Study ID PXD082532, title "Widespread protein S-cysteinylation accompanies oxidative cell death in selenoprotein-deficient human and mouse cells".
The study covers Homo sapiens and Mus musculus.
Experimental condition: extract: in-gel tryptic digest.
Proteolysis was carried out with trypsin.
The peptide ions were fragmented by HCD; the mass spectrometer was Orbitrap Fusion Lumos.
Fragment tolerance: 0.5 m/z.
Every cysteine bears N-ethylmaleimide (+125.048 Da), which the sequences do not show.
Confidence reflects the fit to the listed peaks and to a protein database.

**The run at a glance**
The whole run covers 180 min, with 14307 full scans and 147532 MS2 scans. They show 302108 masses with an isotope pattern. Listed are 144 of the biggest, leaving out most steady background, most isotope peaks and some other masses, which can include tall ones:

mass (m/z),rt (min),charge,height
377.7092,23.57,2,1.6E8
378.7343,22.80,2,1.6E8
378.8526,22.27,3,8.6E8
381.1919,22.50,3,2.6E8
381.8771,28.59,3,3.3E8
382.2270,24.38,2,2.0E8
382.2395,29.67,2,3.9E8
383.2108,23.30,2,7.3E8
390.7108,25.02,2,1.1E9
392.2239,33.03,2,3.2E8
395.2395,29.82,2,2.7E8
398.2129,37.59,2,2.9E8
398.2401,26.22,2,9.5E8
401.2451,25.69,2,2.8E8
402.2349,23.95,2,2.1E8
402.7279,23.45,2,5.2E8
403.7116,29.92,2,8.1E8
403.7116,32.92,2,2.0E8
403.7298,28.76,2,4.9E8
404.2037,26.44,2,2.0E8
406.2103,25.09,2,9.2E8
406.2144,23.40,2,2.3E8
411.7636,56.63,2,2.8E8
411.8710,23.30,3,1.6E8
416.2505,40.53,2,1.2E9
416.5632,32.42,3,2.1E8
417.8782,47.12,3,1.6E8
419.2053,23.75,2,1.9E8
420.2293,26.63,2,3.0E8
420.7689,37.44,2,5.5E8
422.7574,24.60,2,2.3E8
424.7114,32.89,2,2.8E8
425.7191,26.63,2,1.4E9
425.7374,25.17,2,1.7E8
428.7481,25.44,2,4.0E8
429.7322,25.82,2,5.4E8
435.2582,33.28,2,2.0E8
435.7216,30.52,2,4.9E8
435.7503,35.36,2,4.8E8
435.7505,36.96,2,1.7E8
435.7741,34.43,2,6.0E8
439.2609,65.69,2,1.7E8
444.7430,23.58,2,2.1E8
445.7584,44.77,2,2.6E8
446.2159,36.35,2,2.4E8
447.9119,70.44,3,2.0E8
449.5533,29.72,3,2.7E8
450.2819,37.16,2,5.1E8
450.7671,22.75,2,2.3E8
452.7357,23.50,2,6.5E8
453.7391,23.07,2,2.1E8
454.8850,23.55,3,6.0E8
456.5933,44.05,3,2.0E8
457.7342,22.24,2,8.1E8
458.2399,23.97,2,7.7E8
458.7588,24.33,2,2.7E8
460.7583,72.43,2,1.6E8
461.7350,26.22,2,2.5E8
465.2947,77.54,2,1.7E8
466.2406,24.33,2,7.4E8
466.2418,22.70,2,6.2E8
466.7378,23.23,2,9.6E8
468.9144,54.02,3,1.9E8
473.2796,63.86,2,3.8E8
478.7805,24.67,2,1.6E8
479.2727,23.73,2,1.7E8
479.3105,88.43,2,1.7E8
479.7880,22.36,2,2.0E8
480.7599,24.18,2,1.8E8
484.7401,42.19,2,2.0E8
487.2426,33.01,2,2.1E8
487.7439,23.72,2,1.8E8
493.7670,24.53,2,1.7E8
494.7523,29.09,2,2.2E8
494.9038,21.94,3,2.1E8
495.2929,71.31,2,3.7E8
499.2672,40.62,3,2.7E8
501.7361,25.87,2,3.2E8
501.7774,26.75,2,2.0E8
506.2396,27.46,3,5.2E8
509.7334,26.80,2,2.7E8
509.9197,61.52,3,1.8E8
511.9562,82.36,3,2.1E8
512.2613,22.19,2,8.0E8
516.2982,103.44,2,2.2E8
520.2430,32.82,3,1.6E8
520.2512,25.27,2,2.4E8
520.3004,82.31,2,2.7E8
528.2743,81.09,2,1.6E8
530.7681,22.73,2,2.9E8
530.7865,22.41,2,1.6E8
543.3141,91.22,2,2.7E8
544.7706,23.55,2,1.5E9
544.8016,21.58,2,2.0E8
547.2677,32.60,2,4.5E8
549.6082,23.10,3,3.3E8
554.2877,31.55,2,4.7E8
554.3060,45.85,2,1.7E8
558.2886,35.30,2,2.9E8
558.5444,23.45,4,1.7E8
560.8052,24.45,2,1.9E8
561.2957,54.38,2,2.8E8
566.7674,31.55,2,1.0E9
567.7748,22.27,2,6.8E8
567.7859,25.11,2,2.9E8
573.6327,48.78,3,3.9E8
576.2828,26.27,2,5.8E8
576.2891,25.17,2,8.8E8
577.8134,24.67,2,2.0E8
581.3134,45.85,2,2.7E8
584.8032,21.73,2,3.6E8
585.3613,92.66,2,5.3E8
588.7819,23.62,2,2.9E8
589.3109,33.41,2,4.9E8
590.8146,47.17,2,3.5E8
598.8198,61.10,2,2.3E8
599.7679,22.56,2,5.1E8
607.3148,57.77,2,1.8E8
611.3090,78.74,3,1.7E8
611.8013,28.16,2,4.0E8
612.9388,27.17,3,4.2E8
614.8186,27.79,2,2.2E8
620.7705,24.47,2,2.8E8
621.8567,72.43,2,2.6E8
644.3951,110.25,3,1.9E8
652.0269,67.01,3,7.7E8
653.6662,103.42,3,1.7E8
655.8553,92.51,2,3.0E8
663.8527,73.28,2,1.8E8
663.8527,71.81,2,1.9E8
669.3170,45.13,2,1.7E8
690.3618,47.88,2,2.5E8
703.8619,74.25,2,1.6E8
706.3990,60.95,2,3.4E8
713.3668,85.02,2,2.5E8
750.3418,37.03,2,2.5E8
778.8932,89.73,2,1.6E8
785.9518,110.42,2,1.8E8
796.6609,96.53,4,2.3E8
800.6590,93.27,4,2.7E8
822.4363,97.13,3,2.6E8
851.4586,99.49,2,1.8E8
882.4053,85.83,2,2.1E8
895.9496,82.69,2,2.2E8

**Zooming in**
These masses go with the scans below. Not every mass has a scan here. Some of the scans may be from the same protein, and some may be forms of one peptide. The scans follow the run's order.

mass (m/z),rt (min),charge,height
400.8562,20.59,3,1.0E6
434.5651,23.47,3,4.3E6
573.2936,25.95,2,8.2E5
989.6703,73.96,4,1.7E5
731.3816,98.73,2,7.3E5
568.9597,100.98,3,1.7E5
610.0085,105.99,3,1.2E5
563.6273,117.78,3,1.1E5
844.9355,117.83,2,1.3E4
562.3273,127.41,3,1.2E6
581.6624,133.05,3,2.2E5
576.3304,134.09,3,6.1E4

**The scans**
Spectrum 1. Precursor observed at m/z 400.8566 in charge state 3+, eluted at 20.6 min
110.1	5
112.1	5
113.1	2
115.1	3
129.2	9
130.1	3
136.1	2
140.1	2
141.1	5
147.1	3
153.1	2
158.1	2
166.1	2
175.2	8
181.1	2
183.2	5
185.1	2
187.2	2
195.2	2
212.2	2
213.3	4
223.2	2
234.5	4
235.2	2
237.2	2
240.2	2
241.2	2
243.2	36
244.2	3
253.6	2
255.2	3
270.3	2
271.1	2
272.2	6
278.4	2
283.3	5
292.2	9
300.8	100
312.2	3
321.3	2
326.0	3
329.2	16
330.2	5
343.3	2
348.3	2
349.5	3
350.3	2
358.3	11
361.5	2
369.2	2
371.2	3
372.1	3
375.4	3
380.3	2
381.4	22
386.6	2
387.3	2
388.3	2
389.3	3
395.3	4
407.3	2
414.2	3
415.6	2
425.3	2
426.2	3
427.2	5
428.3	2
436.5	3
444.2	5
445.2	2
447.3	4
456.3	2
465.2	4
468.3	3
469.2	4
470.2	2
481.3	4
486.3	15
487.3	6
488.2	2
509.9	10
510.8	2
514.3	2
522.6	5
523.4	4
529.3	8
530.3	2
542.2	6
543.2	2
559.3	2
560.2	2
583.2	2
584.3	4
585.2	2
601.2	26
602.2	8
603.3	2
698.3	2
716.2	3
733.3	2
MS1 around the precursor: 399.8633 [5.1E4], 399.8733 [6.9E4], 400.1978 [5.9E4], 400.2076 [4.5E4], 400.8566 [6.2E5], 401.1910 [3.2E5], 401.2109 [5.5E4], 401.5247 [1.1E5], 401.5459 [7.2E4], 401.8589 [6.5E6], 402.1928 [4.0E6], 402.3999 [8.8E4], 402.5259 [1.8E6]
Sequences that fit:
1) (+42.01)-MPTLDAPEER (more likely than not, 65%)
2) something unlisted (less likely, 35%)
From: Importin subunit alpha-8 (KPNA7, A9QM74, Homo sapiens), if the peptide is right
Fragment matches: 300.8 -> b5²⁺; 243.2 -> a2; 601.2 -> y5; 602.2 -> y5 13C; 175.2 -> y1; 372.1 -> b3; 271.1 -> b2

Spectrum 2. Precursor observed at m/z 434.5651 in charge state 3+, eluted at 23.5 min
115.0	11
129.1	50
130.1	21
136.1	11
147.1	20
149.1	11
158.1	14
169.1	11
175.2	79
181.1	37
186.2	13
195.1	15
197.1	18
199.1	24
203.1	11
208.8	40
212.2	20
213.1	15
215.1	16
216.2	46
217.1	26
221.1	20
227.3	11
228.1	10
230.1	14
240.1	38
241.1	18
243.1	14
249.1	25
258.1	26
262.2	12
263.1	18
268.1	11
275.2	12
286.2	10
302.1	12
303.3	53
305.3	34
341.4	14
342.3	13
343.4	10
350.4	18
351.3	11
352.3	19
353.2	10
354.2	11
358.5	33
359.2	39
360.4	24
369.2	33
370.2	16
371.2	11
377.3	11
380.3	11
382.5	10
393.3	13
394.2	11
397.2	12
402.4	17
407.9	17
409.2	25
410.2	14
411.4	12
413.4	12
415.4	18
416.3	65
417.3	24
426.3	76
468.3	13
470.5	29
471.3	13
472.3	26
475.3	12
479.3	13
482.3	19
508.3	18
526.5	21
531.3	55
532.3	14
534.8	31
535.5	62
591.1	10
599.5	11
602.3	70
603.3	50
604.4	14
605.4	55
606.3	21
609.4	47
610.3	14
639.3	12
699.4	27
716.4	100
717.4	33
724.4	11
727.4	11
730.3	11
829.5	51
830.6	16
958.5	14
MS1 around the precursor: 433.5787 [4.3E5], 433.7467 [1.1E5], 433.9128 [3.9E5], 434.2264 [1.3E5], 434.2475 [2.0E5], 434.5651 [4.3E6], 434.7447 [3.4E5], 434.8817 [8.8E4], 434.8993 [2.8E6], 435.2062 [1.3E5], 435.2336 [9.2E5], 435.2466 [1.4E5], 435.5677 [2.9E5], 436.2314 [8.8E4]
Sequences that fit:
1) SQQEINADIKR (almost certain, 99%)
From: Cancer/testis antigen family 45 member A2 (CT45A2, Q5DJT8, Homo sapiens)
Fragment matches: 716.4 -> y6; 175.2 -> y1; 602.3 -> y5; 416.3 -> y3; 531.3 -> y4; 303.3 -> y2; 829.5 -> y7; 216.2 -> b2; 208.8 -> y3²⁺; 358.5 -> y6²⁺; 717.4 -> y6 13C; 417.3 -> y3 13C; 199.1 -> b2-NH3; 415.4 -> y7²⁺; 830.6 -> y7 13C; 958.5 -> y8; 532.3 -> y4 13C; 158.1 -> y1-NH3; 286.2 -> y2-NH3

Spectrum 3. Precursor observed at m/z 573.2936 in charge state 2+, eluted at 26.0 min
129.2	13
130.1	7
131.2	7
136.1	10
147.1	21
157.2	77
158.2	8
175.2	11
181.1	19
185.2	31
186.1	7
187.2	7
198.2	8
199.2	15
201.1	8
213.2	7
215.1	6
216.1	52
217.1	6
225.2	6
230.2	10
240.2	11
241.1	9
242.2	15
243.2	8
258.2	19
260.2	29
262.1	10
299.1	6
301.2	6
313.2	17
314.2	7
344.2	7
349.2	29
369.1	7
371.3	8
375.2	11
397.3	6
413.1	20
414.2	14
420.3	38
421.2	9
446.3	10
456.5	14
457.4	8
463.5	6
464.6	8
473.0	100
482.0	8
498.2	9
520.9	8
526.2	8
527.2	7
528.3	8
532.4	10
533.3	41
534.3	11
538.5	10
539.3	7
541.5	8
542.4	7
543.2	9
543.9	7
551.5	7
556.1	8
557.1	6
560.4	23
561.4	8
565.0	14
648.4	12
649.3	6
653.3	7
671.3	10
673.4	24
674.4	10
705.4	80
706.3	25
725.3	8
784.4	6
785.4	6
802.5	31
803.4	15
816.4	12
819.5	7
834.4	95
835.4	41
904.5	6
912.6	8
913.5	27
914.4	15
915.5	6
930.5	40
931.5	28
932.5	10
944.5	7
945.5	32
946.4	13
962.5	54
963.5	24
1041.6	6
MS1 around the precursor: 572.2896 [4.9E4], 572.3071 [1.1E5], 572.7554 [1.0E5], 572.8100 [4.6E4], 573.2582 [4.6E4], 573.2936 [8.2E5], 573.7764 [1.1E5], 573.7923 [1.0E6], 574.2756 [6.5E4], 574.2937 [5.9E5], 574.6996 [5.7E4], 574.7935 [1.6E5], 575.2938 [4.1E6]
Against scan 2, the neutral mass is about 156.10 Da lighter. Shared peaks include that scan's b2. Shifted by that mass: that scan's y2 to 147.1 (y1 here), y3 to 260.2 (y2 here), y4 to 375.2 (y3 here), y5 to 446.3 (y4 here), y6 to 560.4 (y5 here).
Sequences that fit:
1) SQQEINADIK (almost certain, 99%)
From: Cancer/testis antigen family 45 member A2 (CT45A2, Q5DJT8, Homo sapiens) (or a close relative)
Fragment matches: 216.1 -> b2; 930.5 -> y8; 802.5 -> y7; 260.2 -> y2; 931.5 -> y8 13C; 913.5 -> y8-NH3; 673.4 -> y6; 560.4 -> y5; 147.1 -> y1; 199.2 -> b2-NH3; 803.4 -> y7 13C; 242.2 -> y2-H2O; 914.4 -> y8-NH3 13C; 129.2 -> y1-H2O; 375.2 -> y3; 674.4 -> y6 13C; 446.3 -> y4; 561.4 -> y5 13C; 198.2 -> b2-H2O; 344.2 -> b3; 785.4 -> y7-NH3; 784.4 -> y7-H2O; 1041.6 -> y9-NH3

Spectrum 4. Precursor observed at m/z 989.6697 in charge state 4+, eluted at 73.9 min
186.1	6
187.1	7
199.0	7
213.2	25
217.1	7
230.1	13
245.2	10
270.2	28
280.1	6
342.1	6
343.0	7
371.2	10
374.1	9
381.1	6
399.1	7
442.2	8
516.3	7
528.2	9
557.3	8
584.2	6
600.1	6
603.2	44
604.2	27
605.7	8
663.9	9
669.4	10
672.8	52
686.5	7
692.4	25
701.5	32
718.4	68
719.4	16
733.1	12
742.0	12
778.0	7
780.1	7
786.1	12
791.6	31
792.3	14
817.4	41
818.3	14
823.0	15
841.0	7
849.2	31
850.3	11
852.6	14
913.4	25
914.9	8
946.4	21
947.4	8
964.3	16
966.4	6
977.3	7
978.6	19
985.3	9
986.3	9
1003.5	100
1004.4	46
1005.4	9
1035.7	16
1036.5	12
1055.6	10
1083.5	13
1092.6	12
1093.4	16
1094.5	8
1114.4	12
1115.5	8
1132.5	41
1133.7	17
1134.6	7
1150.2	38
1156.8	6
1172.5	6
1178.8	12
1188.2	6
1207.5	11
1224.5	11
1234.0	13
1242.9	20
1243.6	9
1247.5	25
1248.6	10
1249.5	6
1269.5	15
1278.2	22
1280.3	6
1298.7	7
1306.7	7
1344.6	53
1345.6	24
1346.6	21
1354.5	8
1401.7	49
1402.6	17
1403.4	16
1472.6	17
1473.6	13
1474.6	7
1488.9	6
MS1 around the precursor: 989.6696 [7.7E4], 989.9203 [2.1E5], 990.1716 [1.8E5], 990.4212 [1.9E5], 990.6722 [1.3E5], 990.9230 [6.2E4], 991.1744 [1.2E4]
Sequences that fit:
1) KVDVDEYDENKFVDEEDGGDGQAGPDEGEVDSCLR (almost certain, 99%)
From: Actin-related protein 2/3 complex subunit 5 (ARPC5, O15511, Homo sapiens)
Fragment matches: 1003.5 -> y8; 718.4 -> y5; 1344.6 -> y11; 672.8 -> y11²⁺; 1401.7 -> y12; 1004.4 -> y8 13C; 603.2 -> y4; 817.4 -> y6; 1132.5 -> y9; 1150.2 -> b20²⁺; 701.5 -> y12²⁺; 849.2 -> b14²⁺; 791.6 -> b13²⁺; 270.2 -> y2-H2O; 1247.5 -> y10; 913.4 -> b15²⁺; 1345.6 -> y11 13C; 1278.2 -> b23²⁺; 946.4 -> y7; 1402.6 -> y12 13C; 1133.7 -> y9 13C; 1472.6 -> y13; 719.4 -> y5 13C; 1093.4 -> b9; 1035.7 -> b17²⁺; 852.6 -> b23³⁺; 818.3 -> y6 13C; 1473.6 -> y13 13C; 1083.5 -> b19-H2O²⁺; 742.0 -> b12²⁺; 1178.8 -> b21²⁺; 1114.4 -> y9-H2O; 1092.6 -> b19²⁺; 1207.5 -> b10; 669.4 -> b6-NH3; 1248.6 -> y10 13C; 1243.6 -> y33³⁺; 442.2 -> b4; 1094.5 -> b9 13C; 557.3 -> b5; 1306.7 -> b24²⁺; 516.3 -> y3; 1188.2 -> y22²⁺

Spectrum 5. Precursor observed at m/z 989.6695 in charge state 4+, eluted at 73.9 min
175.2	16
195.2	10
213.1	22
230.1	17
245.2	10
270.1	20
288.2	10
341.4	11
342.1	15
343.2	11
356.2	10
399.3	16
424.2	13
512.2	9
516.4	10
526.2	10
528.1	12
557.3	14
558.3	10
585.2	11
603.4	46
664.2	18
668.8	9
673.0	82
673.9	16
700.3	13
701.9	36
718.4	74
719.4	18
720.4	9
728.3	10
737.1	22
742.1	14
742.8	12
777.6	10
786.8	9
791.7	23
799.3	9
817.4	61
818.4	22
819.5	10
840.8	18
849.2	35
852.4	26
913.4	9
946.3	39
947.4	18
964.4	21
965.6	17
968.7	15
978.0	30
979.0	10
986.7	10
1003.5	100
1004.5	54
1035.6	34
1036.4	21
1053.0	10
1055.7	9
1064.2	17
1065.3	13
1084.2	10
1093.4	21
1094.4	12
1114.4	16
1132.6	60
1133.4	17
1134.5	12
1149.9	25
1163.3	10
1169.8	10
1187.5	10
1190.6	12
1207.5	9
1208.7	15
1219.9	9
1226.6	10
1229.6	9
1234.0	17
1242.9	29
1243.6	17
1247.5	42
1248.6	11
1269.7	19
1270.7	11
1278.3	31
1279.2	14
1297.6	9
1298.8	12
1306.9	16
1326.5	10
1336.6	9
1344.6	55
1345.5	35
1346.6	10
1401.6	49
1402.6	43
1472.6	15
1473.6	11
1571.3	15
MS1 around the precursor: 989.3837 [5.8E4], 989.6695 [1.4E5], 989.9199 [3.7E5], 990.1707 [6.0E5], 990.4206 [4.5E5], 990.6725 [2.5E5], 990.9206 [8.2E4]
Same precursor as scan 4 and at about the same time. Recurring here: scan 4's y7, y8, y9, y10, y11, y11²⁺, y12 and y13.
Sequences that fit:
1) KVDVDEYDENKFVDEEDGGDGQAGPDEGEVDSCLR (almost certain, 99%)
From: Actin-related protein 2/3 complex subunit 5 (ARPC5, O15511, Homo sapiens)
Fragment matches: 1003.5 -> y8; 673.0 -> y11²⁺; 718.4 -> y5; 817.4 -> y6; 1132.6 -> y9; 1344.6 -> y11; 1004.5 -> y8 13C; 1401.6 -> y12; 603.4 -> y4; 1402.6 -> y12 13C; 1247.5 -> y10; 946.3 -> y7; 849.2 -> b14²⁺; 1345.5 -> y11 13C; 1035.6 -> b17²⁺; 1278.3 -> b23²⁺; 978.0 -> b16²⁺; 818.4 -> y6 13C; 964.4 -> b8; 719.4 -> y5 13C; 1064.2 -> b18²⁺; 1133.4 -> y9 13C; 1306.9 -> b24²⁺; 175.2 -> y1; 1472.6 -> y13; 557.3 -> b5; 742.1 -> b12²⁺; 700.3 -> y5-H2O; 1248.6 -> y10 13C; 1473.6 -> y13 13C; 288.2 -> y2; 516.4 -> y3; 1207.5 -> b10; 1297.6 -> b24-H2O²⁺; 913.4 -> b15²⁺; 1229.6 -> y10-H2O

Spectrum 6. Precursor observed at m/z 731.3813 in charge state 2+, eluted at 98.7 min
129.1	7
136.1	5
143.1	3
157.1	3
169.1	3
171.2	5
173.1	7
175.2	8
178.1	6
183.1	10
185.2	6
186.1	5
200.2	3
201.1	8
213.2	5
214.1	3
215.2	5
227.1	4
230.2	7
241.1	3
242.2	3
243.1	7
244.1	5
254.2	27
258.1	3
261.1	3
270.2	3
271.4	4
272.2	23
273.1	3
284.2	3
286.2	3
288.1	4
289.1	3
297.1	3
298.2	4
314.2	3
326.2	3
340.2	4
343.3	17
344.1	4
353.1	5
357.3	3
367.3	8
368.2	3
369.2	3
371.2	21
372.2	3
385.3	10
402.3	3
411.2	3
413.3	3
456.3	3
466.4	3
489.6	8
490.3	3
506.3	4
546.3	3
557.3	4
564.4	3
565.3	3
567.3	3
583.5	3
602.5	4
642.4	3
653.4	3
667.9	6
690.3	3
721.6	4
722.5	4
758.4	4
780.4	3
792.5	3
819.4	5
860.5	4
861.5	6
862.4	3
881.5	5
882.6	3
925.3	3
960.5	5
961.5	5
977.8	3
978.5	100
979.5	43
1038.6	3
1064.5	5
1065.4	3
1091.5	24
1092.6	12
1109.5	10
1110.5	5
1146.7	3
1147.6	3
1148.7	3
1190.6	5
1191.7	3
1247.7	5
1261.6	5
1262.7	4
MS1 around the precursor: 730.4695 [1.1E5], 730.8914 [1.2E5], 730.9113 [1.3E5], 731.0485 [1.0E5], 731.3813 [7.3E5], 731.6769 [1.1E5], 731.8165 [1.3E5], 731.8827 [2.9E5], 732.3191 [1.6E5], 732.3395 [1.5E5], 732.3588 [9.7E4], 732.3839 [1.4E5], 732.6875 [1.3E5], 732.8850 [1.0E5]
Sequences that fit:
1) VTAVIPCFPYAR (highly likely, 90%)
2) VTAVIPCFYPAR (less likely, 5%)
From: Ribose-phosphate pyrophosphokinase 2 (PRPS2, P11908, Homo sapiens) (or a close relative)
Fragment matches for the first candidate: 978.5 -> y7; 979.5 -> y7 13C; 254.2 -> b3-H2O; 1091.5 -> y8; 272.2 -> b3; 371.2 -> b4; 343.3 -> a4; 1092.6 -> y8 13C; 183.1 -> b2-H2O; 489.6 -> y7²⁺; 201.1 -> b2; 175.2 -> y1; 173.1 -> a2; 1261.6 -> y10; 961.5 -> y7-NH3; 353.1 -> b4-H2O; 1190.6 -> y9; 136.1 -> Y immonium; 881.5 -> y6; 506.3 -> y4; 1262.7 -> y10 13C; 456.3 -> a5; 157.1 -> y1-H2O; 372.2 -> b4 13C; 1191.7 -> y9 13C; 466.4 -> b5-H2O; 653.4 -> y5

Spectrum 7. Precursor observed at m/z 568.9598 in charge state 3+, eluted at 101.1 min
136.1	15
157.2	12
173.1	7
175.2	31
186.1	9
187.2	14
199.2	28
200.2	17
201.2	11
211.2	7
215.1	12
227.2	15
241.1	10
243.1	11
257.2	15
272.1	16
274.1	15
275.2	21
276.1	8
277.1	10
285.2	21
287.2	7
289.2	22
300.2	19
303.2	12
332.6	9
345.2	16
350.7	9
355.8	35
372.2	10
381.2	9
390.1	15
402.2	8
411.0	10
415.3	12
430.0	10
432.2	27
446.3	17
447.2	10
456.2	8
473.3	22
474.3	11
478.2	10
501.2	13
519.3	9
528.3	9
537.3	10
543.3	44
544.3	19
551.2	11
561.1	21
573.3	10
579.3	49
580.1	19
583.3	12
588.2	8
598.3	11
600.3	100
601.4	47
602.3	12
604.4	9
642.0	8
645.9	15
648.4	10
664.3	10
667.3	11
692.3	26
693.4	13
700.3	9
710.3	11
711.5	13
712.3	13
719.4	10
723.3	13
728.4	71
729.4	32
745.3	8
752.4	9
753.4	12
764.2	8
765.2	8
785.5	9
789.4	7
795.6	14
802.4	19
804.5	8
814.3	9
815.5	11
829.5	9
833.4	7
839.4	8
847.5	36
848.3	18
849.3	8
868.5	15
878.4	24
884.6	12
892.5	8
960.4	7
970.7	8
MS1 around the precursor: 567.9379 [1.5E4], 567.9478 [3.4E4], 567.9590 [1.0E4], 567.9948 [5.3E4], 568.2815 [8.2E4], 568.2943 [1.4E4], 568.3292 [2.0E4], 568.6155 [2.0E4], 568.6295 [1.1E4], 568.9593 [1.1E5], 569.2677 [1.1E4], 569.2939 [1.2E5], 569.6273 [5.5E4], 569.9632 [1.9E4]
Sequences that fit:
1) (+42.01)-IFEM(+15.99)LEGVQGPTAVR (highly likely, 85%)
2) something unlisted (less likely, 15%)
From: Cancer/testis antigen family 45 member A2 (CT45A2, Q5DJT8, Homo sapiens) (or a close relative)
Fragment matches: 600.3 -> y6; 728.4 -> y7; 579.3 -> b4; 601.4 -> y6 13C; 543.3 -> y5; 355.8 -> y7-H2O²⁺; 729.4 -> y7 13C; 175.2 -> y1; 432.2 -> b3; 692.3 -> b5; 878.4 -> b7; 275.2 -> a2; 285.2 -> b2-H2O; 544.3 -> y5 13C; 580.1 -> b4 13C; 446.3 -> y4; 345.2 -> y3; 257.2 -> y2-NH3; 693.4 -> b5 13C; 884.6 -> y9; 303.2 -> b2; 583.3 -> y6-NH3; 173.1 -> y3²⁺

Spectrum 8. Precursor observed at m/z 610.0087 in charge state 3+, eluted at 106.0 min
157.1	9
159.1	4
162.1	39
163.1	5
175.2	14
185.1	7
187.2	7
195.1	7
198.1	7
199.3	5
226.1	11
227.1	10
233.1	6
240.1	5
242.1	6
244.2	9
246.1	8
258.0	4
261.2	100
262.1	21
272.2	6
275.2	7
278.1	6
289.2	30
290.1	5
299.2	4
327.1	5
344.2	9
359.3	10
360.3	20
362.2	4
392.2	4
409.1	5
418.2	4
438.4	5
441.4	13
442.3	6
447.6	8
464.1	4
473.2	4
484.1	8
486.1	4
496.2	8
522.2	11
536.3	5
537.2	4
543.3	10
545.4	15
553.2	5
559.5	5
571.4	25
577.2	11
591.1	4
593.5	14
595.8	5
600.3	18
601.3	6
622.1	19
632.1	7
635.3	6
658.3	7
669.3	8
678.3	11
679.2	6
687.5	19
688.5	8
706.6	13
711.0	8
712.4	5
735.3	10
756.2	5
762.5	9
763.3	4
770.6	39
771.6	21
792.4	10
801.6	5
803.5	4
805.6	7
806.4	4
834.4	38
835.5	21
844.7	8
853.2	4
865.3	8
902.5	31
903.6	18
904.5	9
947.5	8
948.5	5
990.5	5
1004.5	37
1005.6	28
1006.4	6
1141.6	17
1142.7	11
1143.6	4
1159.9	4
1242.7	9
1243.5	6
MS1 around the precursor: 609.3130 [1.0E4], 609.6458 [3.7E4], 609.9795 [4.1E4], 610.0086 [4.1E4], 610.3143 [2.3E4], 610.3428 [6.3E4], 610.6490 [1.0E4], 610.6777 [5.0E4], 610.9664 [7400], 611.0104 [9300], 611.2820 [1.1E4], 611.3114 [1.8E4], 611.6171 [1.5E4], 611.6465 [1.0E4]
Sequences that fit:
1) (+26.02)-VYAILTHGIFSGPAISR (more likely than not, 75%)
2) something unlisted (less likely, 25%)
From: Ribose-phosphate pyrophosphokinase 2 (PRPS2, P11908, Homo sapiens) (or a close relative), if the peptide is right
Fragment matches: 261.2 -> a2; 770.6 -> y15²⁺; 834.4 -> y8; 1004.5 -> y10; 289.2 -> b2; 1005.6 -> y10 13C; 571.4 -> y11²⁺ or b10²⁺; 835.5 -> y8 13C; 262.1 -> y2; 360.3 -> b3; 622.1 -> y12²⁺; 687.5 -> y7 or b6; 600.3 -> y6; 1141.6 -> y11 or b10; 175.2 -> y1; 441.4 -> b8²⁺; 678.3 -> y13²⁺; 735.3 -> y14²⁺; 543.3 -> y5; 244.2 -> y2-H2O; 344.2 -> y7²⁺ or b6²⁺; 1242.7 -> y12; 157.1 -> y1-H2O; 947.5 -> y9; 1243.5 -> y12 13C; 601.3 -> y6 13C; 948.5 -> y9 13C

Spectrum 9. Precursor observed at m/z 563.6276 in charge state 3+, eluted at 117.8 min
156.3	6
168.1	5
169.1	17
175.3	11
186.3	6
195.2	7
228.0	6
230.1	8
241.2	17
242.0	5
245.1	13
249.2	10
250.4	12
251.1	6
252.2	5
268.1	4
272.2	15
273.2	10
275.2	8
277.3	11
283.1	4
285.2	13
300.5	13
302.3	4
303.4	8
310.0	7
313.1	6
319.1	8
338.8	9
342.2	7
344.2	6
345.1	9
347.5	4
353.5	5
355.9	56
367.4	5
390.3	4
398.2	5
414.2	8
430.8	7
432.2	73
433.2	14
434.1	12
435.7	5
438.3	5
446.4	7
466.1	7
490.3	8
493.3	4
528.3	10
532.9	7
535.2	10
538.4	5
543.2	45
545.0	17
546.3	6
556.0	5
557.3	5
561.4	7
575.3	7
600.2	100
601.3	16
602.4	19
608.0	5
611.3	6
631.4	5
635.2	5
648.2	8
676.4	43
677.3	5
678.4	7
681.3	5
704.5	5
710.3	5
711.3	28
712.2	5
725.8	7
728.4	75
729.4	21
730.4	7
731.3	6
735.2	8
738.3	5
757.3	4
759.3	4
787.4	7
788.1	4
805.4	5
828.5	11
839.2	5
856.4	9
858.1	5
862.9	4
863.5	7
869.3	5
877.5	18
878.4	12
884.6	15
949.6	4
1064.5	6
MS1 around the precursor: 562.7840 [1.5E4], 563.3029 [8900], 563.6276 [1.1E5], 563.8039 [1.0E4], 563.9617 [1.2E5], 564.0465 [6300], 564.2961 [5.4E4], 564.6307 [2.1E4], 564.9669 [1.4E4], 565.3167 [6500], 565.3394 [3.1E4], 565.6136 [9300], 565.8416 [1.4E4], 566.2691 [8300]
Against scan 7, the neutral mass is about 16.00 Da lighter. The peaks in common include scan 7's b3, y1, y3, y4, y5, y6, y7 and y9. Shifted by that mass: scan 7's b5 to 676.4.
Sequences that fit:
1) (+42.01)-IFEMLEGVQGPTAVR (highly likely, 85%)
2) something unlisted (less likely, 15%)
From: Cancer/testis antigen family 45 member A2 (CT45A2, Q5DJT8, Homo sapiens) (or a close relative)
Fragment matches: 600.2 -> y6; 728.4 -> y7; 432.2 -> b3; 355.9 -> y7-H2O²⁺; 543.2 -> y5; 676.4 -> b5; 711.3 -> y7-NH3; 729.4 -> y7 13C; 601.3 -> y6 13C; 884.6 -> y9; 272.2 -> y5²⁺; 433.2 -> b3 13C; 285.2 -> b2-H2O; 175.3 -> y1; 345.1 -> y3; 303.4 -> b2; 414.2 -> y8²⁺ or b3-H2O; 275.2 -> a2; 446.4 -> y4; 787.4 -> b6-H2O; 677.3 -> b5 13C; 805.4 -> b6; 712.2 -> y7-NH3 13C

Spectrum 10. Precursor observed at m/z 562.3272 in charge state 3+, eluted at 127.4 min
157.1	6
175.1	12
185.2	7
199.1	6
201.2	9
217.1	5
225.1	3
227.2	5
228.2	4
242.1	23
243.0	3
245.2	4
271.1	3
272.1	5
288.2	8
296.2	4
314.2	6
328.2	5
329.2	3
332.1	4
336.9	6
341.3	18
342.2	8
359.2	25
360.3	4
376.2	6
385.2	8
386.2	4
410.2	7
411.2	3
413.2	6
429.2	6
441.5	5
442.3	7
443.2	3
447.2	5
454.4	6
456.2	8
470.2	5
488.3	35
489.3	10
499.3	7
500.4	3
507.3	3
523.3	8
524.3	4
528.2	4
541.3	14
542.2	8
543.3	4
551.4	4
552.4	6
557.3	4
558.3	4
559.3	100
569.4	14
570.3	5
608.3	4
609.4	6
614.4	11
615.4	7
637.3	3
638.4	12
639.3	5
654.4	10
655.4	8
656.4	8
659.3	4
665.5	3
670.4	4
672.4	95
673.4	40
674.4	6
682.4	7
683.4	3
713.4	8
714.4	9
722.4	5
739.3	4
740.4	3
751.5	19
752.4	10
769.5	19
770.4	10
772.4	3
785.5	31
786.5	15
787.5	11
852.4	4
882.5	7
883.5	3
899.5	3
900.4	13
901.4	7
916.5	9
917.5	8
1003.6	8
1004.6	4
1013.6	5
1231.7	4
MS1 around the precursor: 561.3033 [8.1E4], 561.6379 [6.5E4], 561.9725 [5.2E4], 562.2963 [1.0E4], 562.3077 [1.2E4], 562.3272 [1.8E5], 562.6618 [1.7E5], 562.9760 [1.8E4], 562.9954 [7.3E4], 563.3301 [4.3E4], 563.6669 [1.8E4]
Sequences that fit:
1) IQVIDISMILAEAIR (almost certain, 99%)
From: Ribose-phosphate pyrophosphokinase 2 (PRPS2, P11908, Homo sapiens) (or a close relative)
Fragment matches: 559.3 -> y5; 672.4 -> y6; 673.4 -> y6 13C; 488.3 -> y4; 785.5 -> y7; 359.2 -> y3; 242.1 -> b2; 751.5 -> b7-H2O; 769.5 -> b7; 341.3 -> b3; 541.3 -> y5-H2O or a5; 569.4 -> b5; 900.4 -> b8; 175.1 -> y1; 770.4 -> b7 13C; 752.4 -> b7-H2O 13C; 654.4 -> y6-H2O or a6; 489.3 -> y4 13C; 916.5 -> y8; 713.4 -> y13-H2O²⁺; 1003.6 -> y9; 288.2 -> y2; 682.4 -> b6; 901.4 -> b8 13C; 882.5 -> b8-H2O; 552.4 -> b5-NH3; 454.4 -> b4; 157.1 -> y1-H2O; 722.4 -> y13²⁺; 1013.6 -> b9; 570.3 -> b5 13C; 360.3 -> y3 13C; 1231.7 -> y11; 1004.6 -> y9 13C; 551.4 -> b5-H2O; 225.1 -> b2-NH3; 683.4 -> b6 13C

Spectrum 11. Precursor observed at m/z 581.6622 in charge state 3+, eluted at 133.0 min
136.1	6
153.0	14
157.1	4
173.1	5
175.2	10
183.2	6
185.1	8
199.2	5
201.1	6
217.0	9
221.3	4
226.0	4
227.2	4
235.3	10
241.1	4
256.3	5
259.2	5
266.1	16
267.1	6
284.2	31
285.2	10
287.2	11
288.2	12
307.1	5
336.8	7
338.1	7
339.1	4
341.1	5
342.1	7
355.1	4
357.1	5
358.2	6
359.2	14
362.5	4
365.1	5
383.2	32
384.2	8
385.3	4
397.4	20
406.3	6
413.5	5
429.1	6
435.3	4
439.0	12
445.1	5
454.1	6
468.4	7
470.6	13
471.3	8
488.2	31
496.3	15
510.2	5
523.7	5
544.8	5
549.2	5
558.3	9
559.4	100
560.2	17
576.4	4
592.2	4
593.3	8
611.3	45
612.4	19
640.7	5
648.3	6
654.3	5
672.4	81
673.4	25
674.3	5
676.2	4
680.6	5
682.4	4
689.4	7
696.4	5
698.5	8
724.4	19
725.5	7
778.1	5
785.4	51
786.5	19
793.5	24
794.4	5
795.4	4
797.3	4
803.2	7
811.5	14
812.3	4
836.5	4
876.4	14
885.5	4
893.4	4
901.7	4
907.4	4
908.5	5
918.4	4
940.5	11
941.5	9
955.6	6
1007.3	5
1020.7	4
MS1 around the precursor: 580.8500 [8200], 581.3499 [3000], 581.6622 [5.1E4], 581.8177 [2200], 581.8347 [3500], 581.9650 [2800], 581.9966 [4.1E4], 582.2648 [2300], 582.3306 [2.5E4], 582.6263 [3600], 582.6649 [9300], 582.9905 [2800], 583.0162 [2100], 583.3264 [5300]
Compared with scan 10, this peptide measures about 58.01 Da heavier. Shared peaks include scan 10's y1, y2, y3, y4, y5, y6 and y7.
Sequences that fit:
1) (+42.01)-IQVIDISM(+15.99)ILAEAIR (highly likely, 85%)
2) something unlisted (less likely, 15%)
From: Ribose-phosphate pyrophosphokinase 2 (PRPS2, P11908, Homo sapiens) (or a close relative)
Fragment matches: 559.4 -> y5; 672.4 -> y6; 785.4 -> y7; 611.3 -> b5; 383.2 -> b3; 488.2 -> y4; 284.2 -> b2; 673.4 -> y6 13C; 793.5 -> b7-H2O; 397.4 -> b7-H2O²⁺; 724.4 -> b6; 612.4 -> b5 13C; 786.5 -> y7 13C; 560.2 -> y5 13C; 266.1 -> b2-H2O; 496.3 -> b4; 811.5 -> b7; 359.2 -> y3; 288.2 -> y2; 175.2 -> y1; 558.3 -> y10-NH3²⁺ or y10-H2O²⁺; 593.3 -> b5-H2O or b10²⁺; 725.5 -> b6 13C; 510.2 -> y9²⁺; 157.1 -> y1-H2O; 812.3 -> b7 13C

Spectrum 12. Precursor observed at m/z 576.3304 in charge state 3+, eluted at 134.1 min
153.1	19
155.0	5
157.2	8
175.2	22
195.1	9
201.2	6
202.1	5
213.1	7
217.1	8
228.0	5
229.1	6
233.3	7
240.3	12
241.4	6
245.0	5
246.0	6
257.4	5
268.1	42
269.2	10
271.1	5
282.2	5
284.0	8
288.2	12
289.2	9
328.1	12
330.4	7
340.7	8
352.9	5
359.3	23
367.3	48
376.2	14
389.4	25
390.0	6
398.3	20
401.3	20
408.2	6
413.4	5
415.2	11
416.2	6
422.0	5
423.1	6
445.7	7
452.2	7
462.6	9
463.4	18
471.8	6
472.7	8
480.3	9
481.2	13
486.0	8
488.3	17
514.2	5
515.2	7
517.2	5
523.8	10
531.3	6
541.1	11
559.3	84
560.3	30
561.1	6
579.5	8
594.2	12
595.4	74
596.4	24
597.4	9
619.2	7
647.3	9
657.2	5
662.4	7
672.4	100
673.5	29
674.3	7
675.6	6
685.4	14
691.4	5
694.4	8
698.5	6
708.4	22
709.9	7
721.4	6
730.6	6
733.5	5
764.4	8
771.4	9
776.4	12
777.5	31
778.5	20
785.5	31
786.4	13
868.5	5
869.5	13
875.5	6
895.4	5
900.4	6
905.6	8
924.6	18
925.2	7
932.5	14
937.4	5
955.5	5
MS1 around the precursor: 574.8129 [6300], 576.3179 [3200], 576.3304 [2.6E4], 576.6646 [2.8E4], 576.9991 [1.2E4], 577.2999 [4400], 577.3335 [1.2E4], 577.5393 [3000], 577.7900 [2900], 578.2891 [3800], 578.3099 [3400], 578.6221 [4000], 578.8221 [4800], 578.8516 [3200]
Relative to scan 11, the neutral mass is about 16.00 Da lighter. The peaks in common include that scan's y1, y2, y3, y4, y5, y6 and y7. Moved by the same mass: scan 11's b2 to 268.1, b3 to 367.3, b4 to 480.3, b5 to 595.4, b6 to 708.4.
Sequences that fit:
1) (+26.02)-IQVIDISM(+15.99)ILAEAIR (highly likely, 90%)
From: Ribose-phosphate pyrophosphokinase 2 (PRPS2, P11908, Homo sapiens) (or a close relative)
Fragment matches: 672.4 -> y6; 559.3 -> y5; 595.4 -> b5; 367.3 -> b3; 268.1 -> b2; 785.5 -> y7; 560.3 -> y5 13C; 673.5 -> y6 13C; 389.4 -> b7-H2O²⁺; 596.4 -> b5 13C; 359.3 -> y3; 708.4 -> b6; 175.2 -> y1; 398.3 -> b7²⁺; 488.3 -> y4; 685.4 -> b12²⁺; 932.5 -> y8; 786.4 -> y7 13C; 240.3 -> a2; 288.2 -> y2; 480.3 -> b4; 471.8 -> b8²⁺; 730.6 -> y13²⁺; 691.4 -> b6-NH3

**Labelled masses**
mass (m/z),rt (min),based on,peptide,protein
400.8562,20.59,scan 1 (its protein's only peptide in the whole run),(+42.01)-MPTLDAPEER (uncertain),"KPNA7, if the peptide is right (rests on one peptide)"
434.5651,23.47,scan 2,SQQEINADIKR,CT45A2
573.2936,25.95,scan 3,SQQEINADIK,CT45A2 (or a close relative)
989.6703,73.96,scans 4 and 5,KVDVDEYDENKFVDEEDGGDGQAGPDEGEVDSCLR,ARPC5
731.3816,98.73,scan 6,VTAVIPCFPYAR,PRPS2 (or a close relative)
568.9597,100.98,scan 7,(+42.01)-IFEM(+15.99)LEGVQGPTAVR,CT45A2 (or a close relative)
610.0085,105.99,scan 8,(+26.02)-VYAILTHGIFSGPAISR (uncertain),"PRPS2 (or a close relative), if the peptide is right"
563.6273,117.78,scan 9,(+42.01)-IFEMLEGVQGPTAVR,CT45A2 (or a close relative)
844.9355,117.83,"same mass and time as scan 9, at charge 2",(+42.01)-IFEMLEGVQGPTAVR,CT45A2 (or a close relative)
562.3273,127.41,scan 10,IQVIDISMILAEAIR,PRPS2 (or a close relative)
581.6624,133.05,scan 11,(+42.01)-IQVIDISM(+15.99)ILAEAIR,PRPS2 (or a close relative)
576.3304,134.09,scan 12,(+26.02)-IQVIDISM(+15.99)ILAEAIR,PRPS2 (or a close relative)

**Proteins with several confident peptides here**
- Scans 2, 3, 7 and 9: 3 peptides of Cancer/testis antigen family 45 member A2 (CT45A2, Q5DJT8, Homo sapiens). These scans cover residues 118-128 and 144-158 of its 189 residues. 2 of the peptides could also come from a close relative.
- Scans 6, 10, 11 and 12: 2 peptides of Ribose-phosphate pyrophosphokinase 2 (PRPS2, P11908, Homo sapiens). These scans cover residues 85-96 and 287-301 of its 318 residues. Each could also come from a close relative. Scan 8 may belong here too.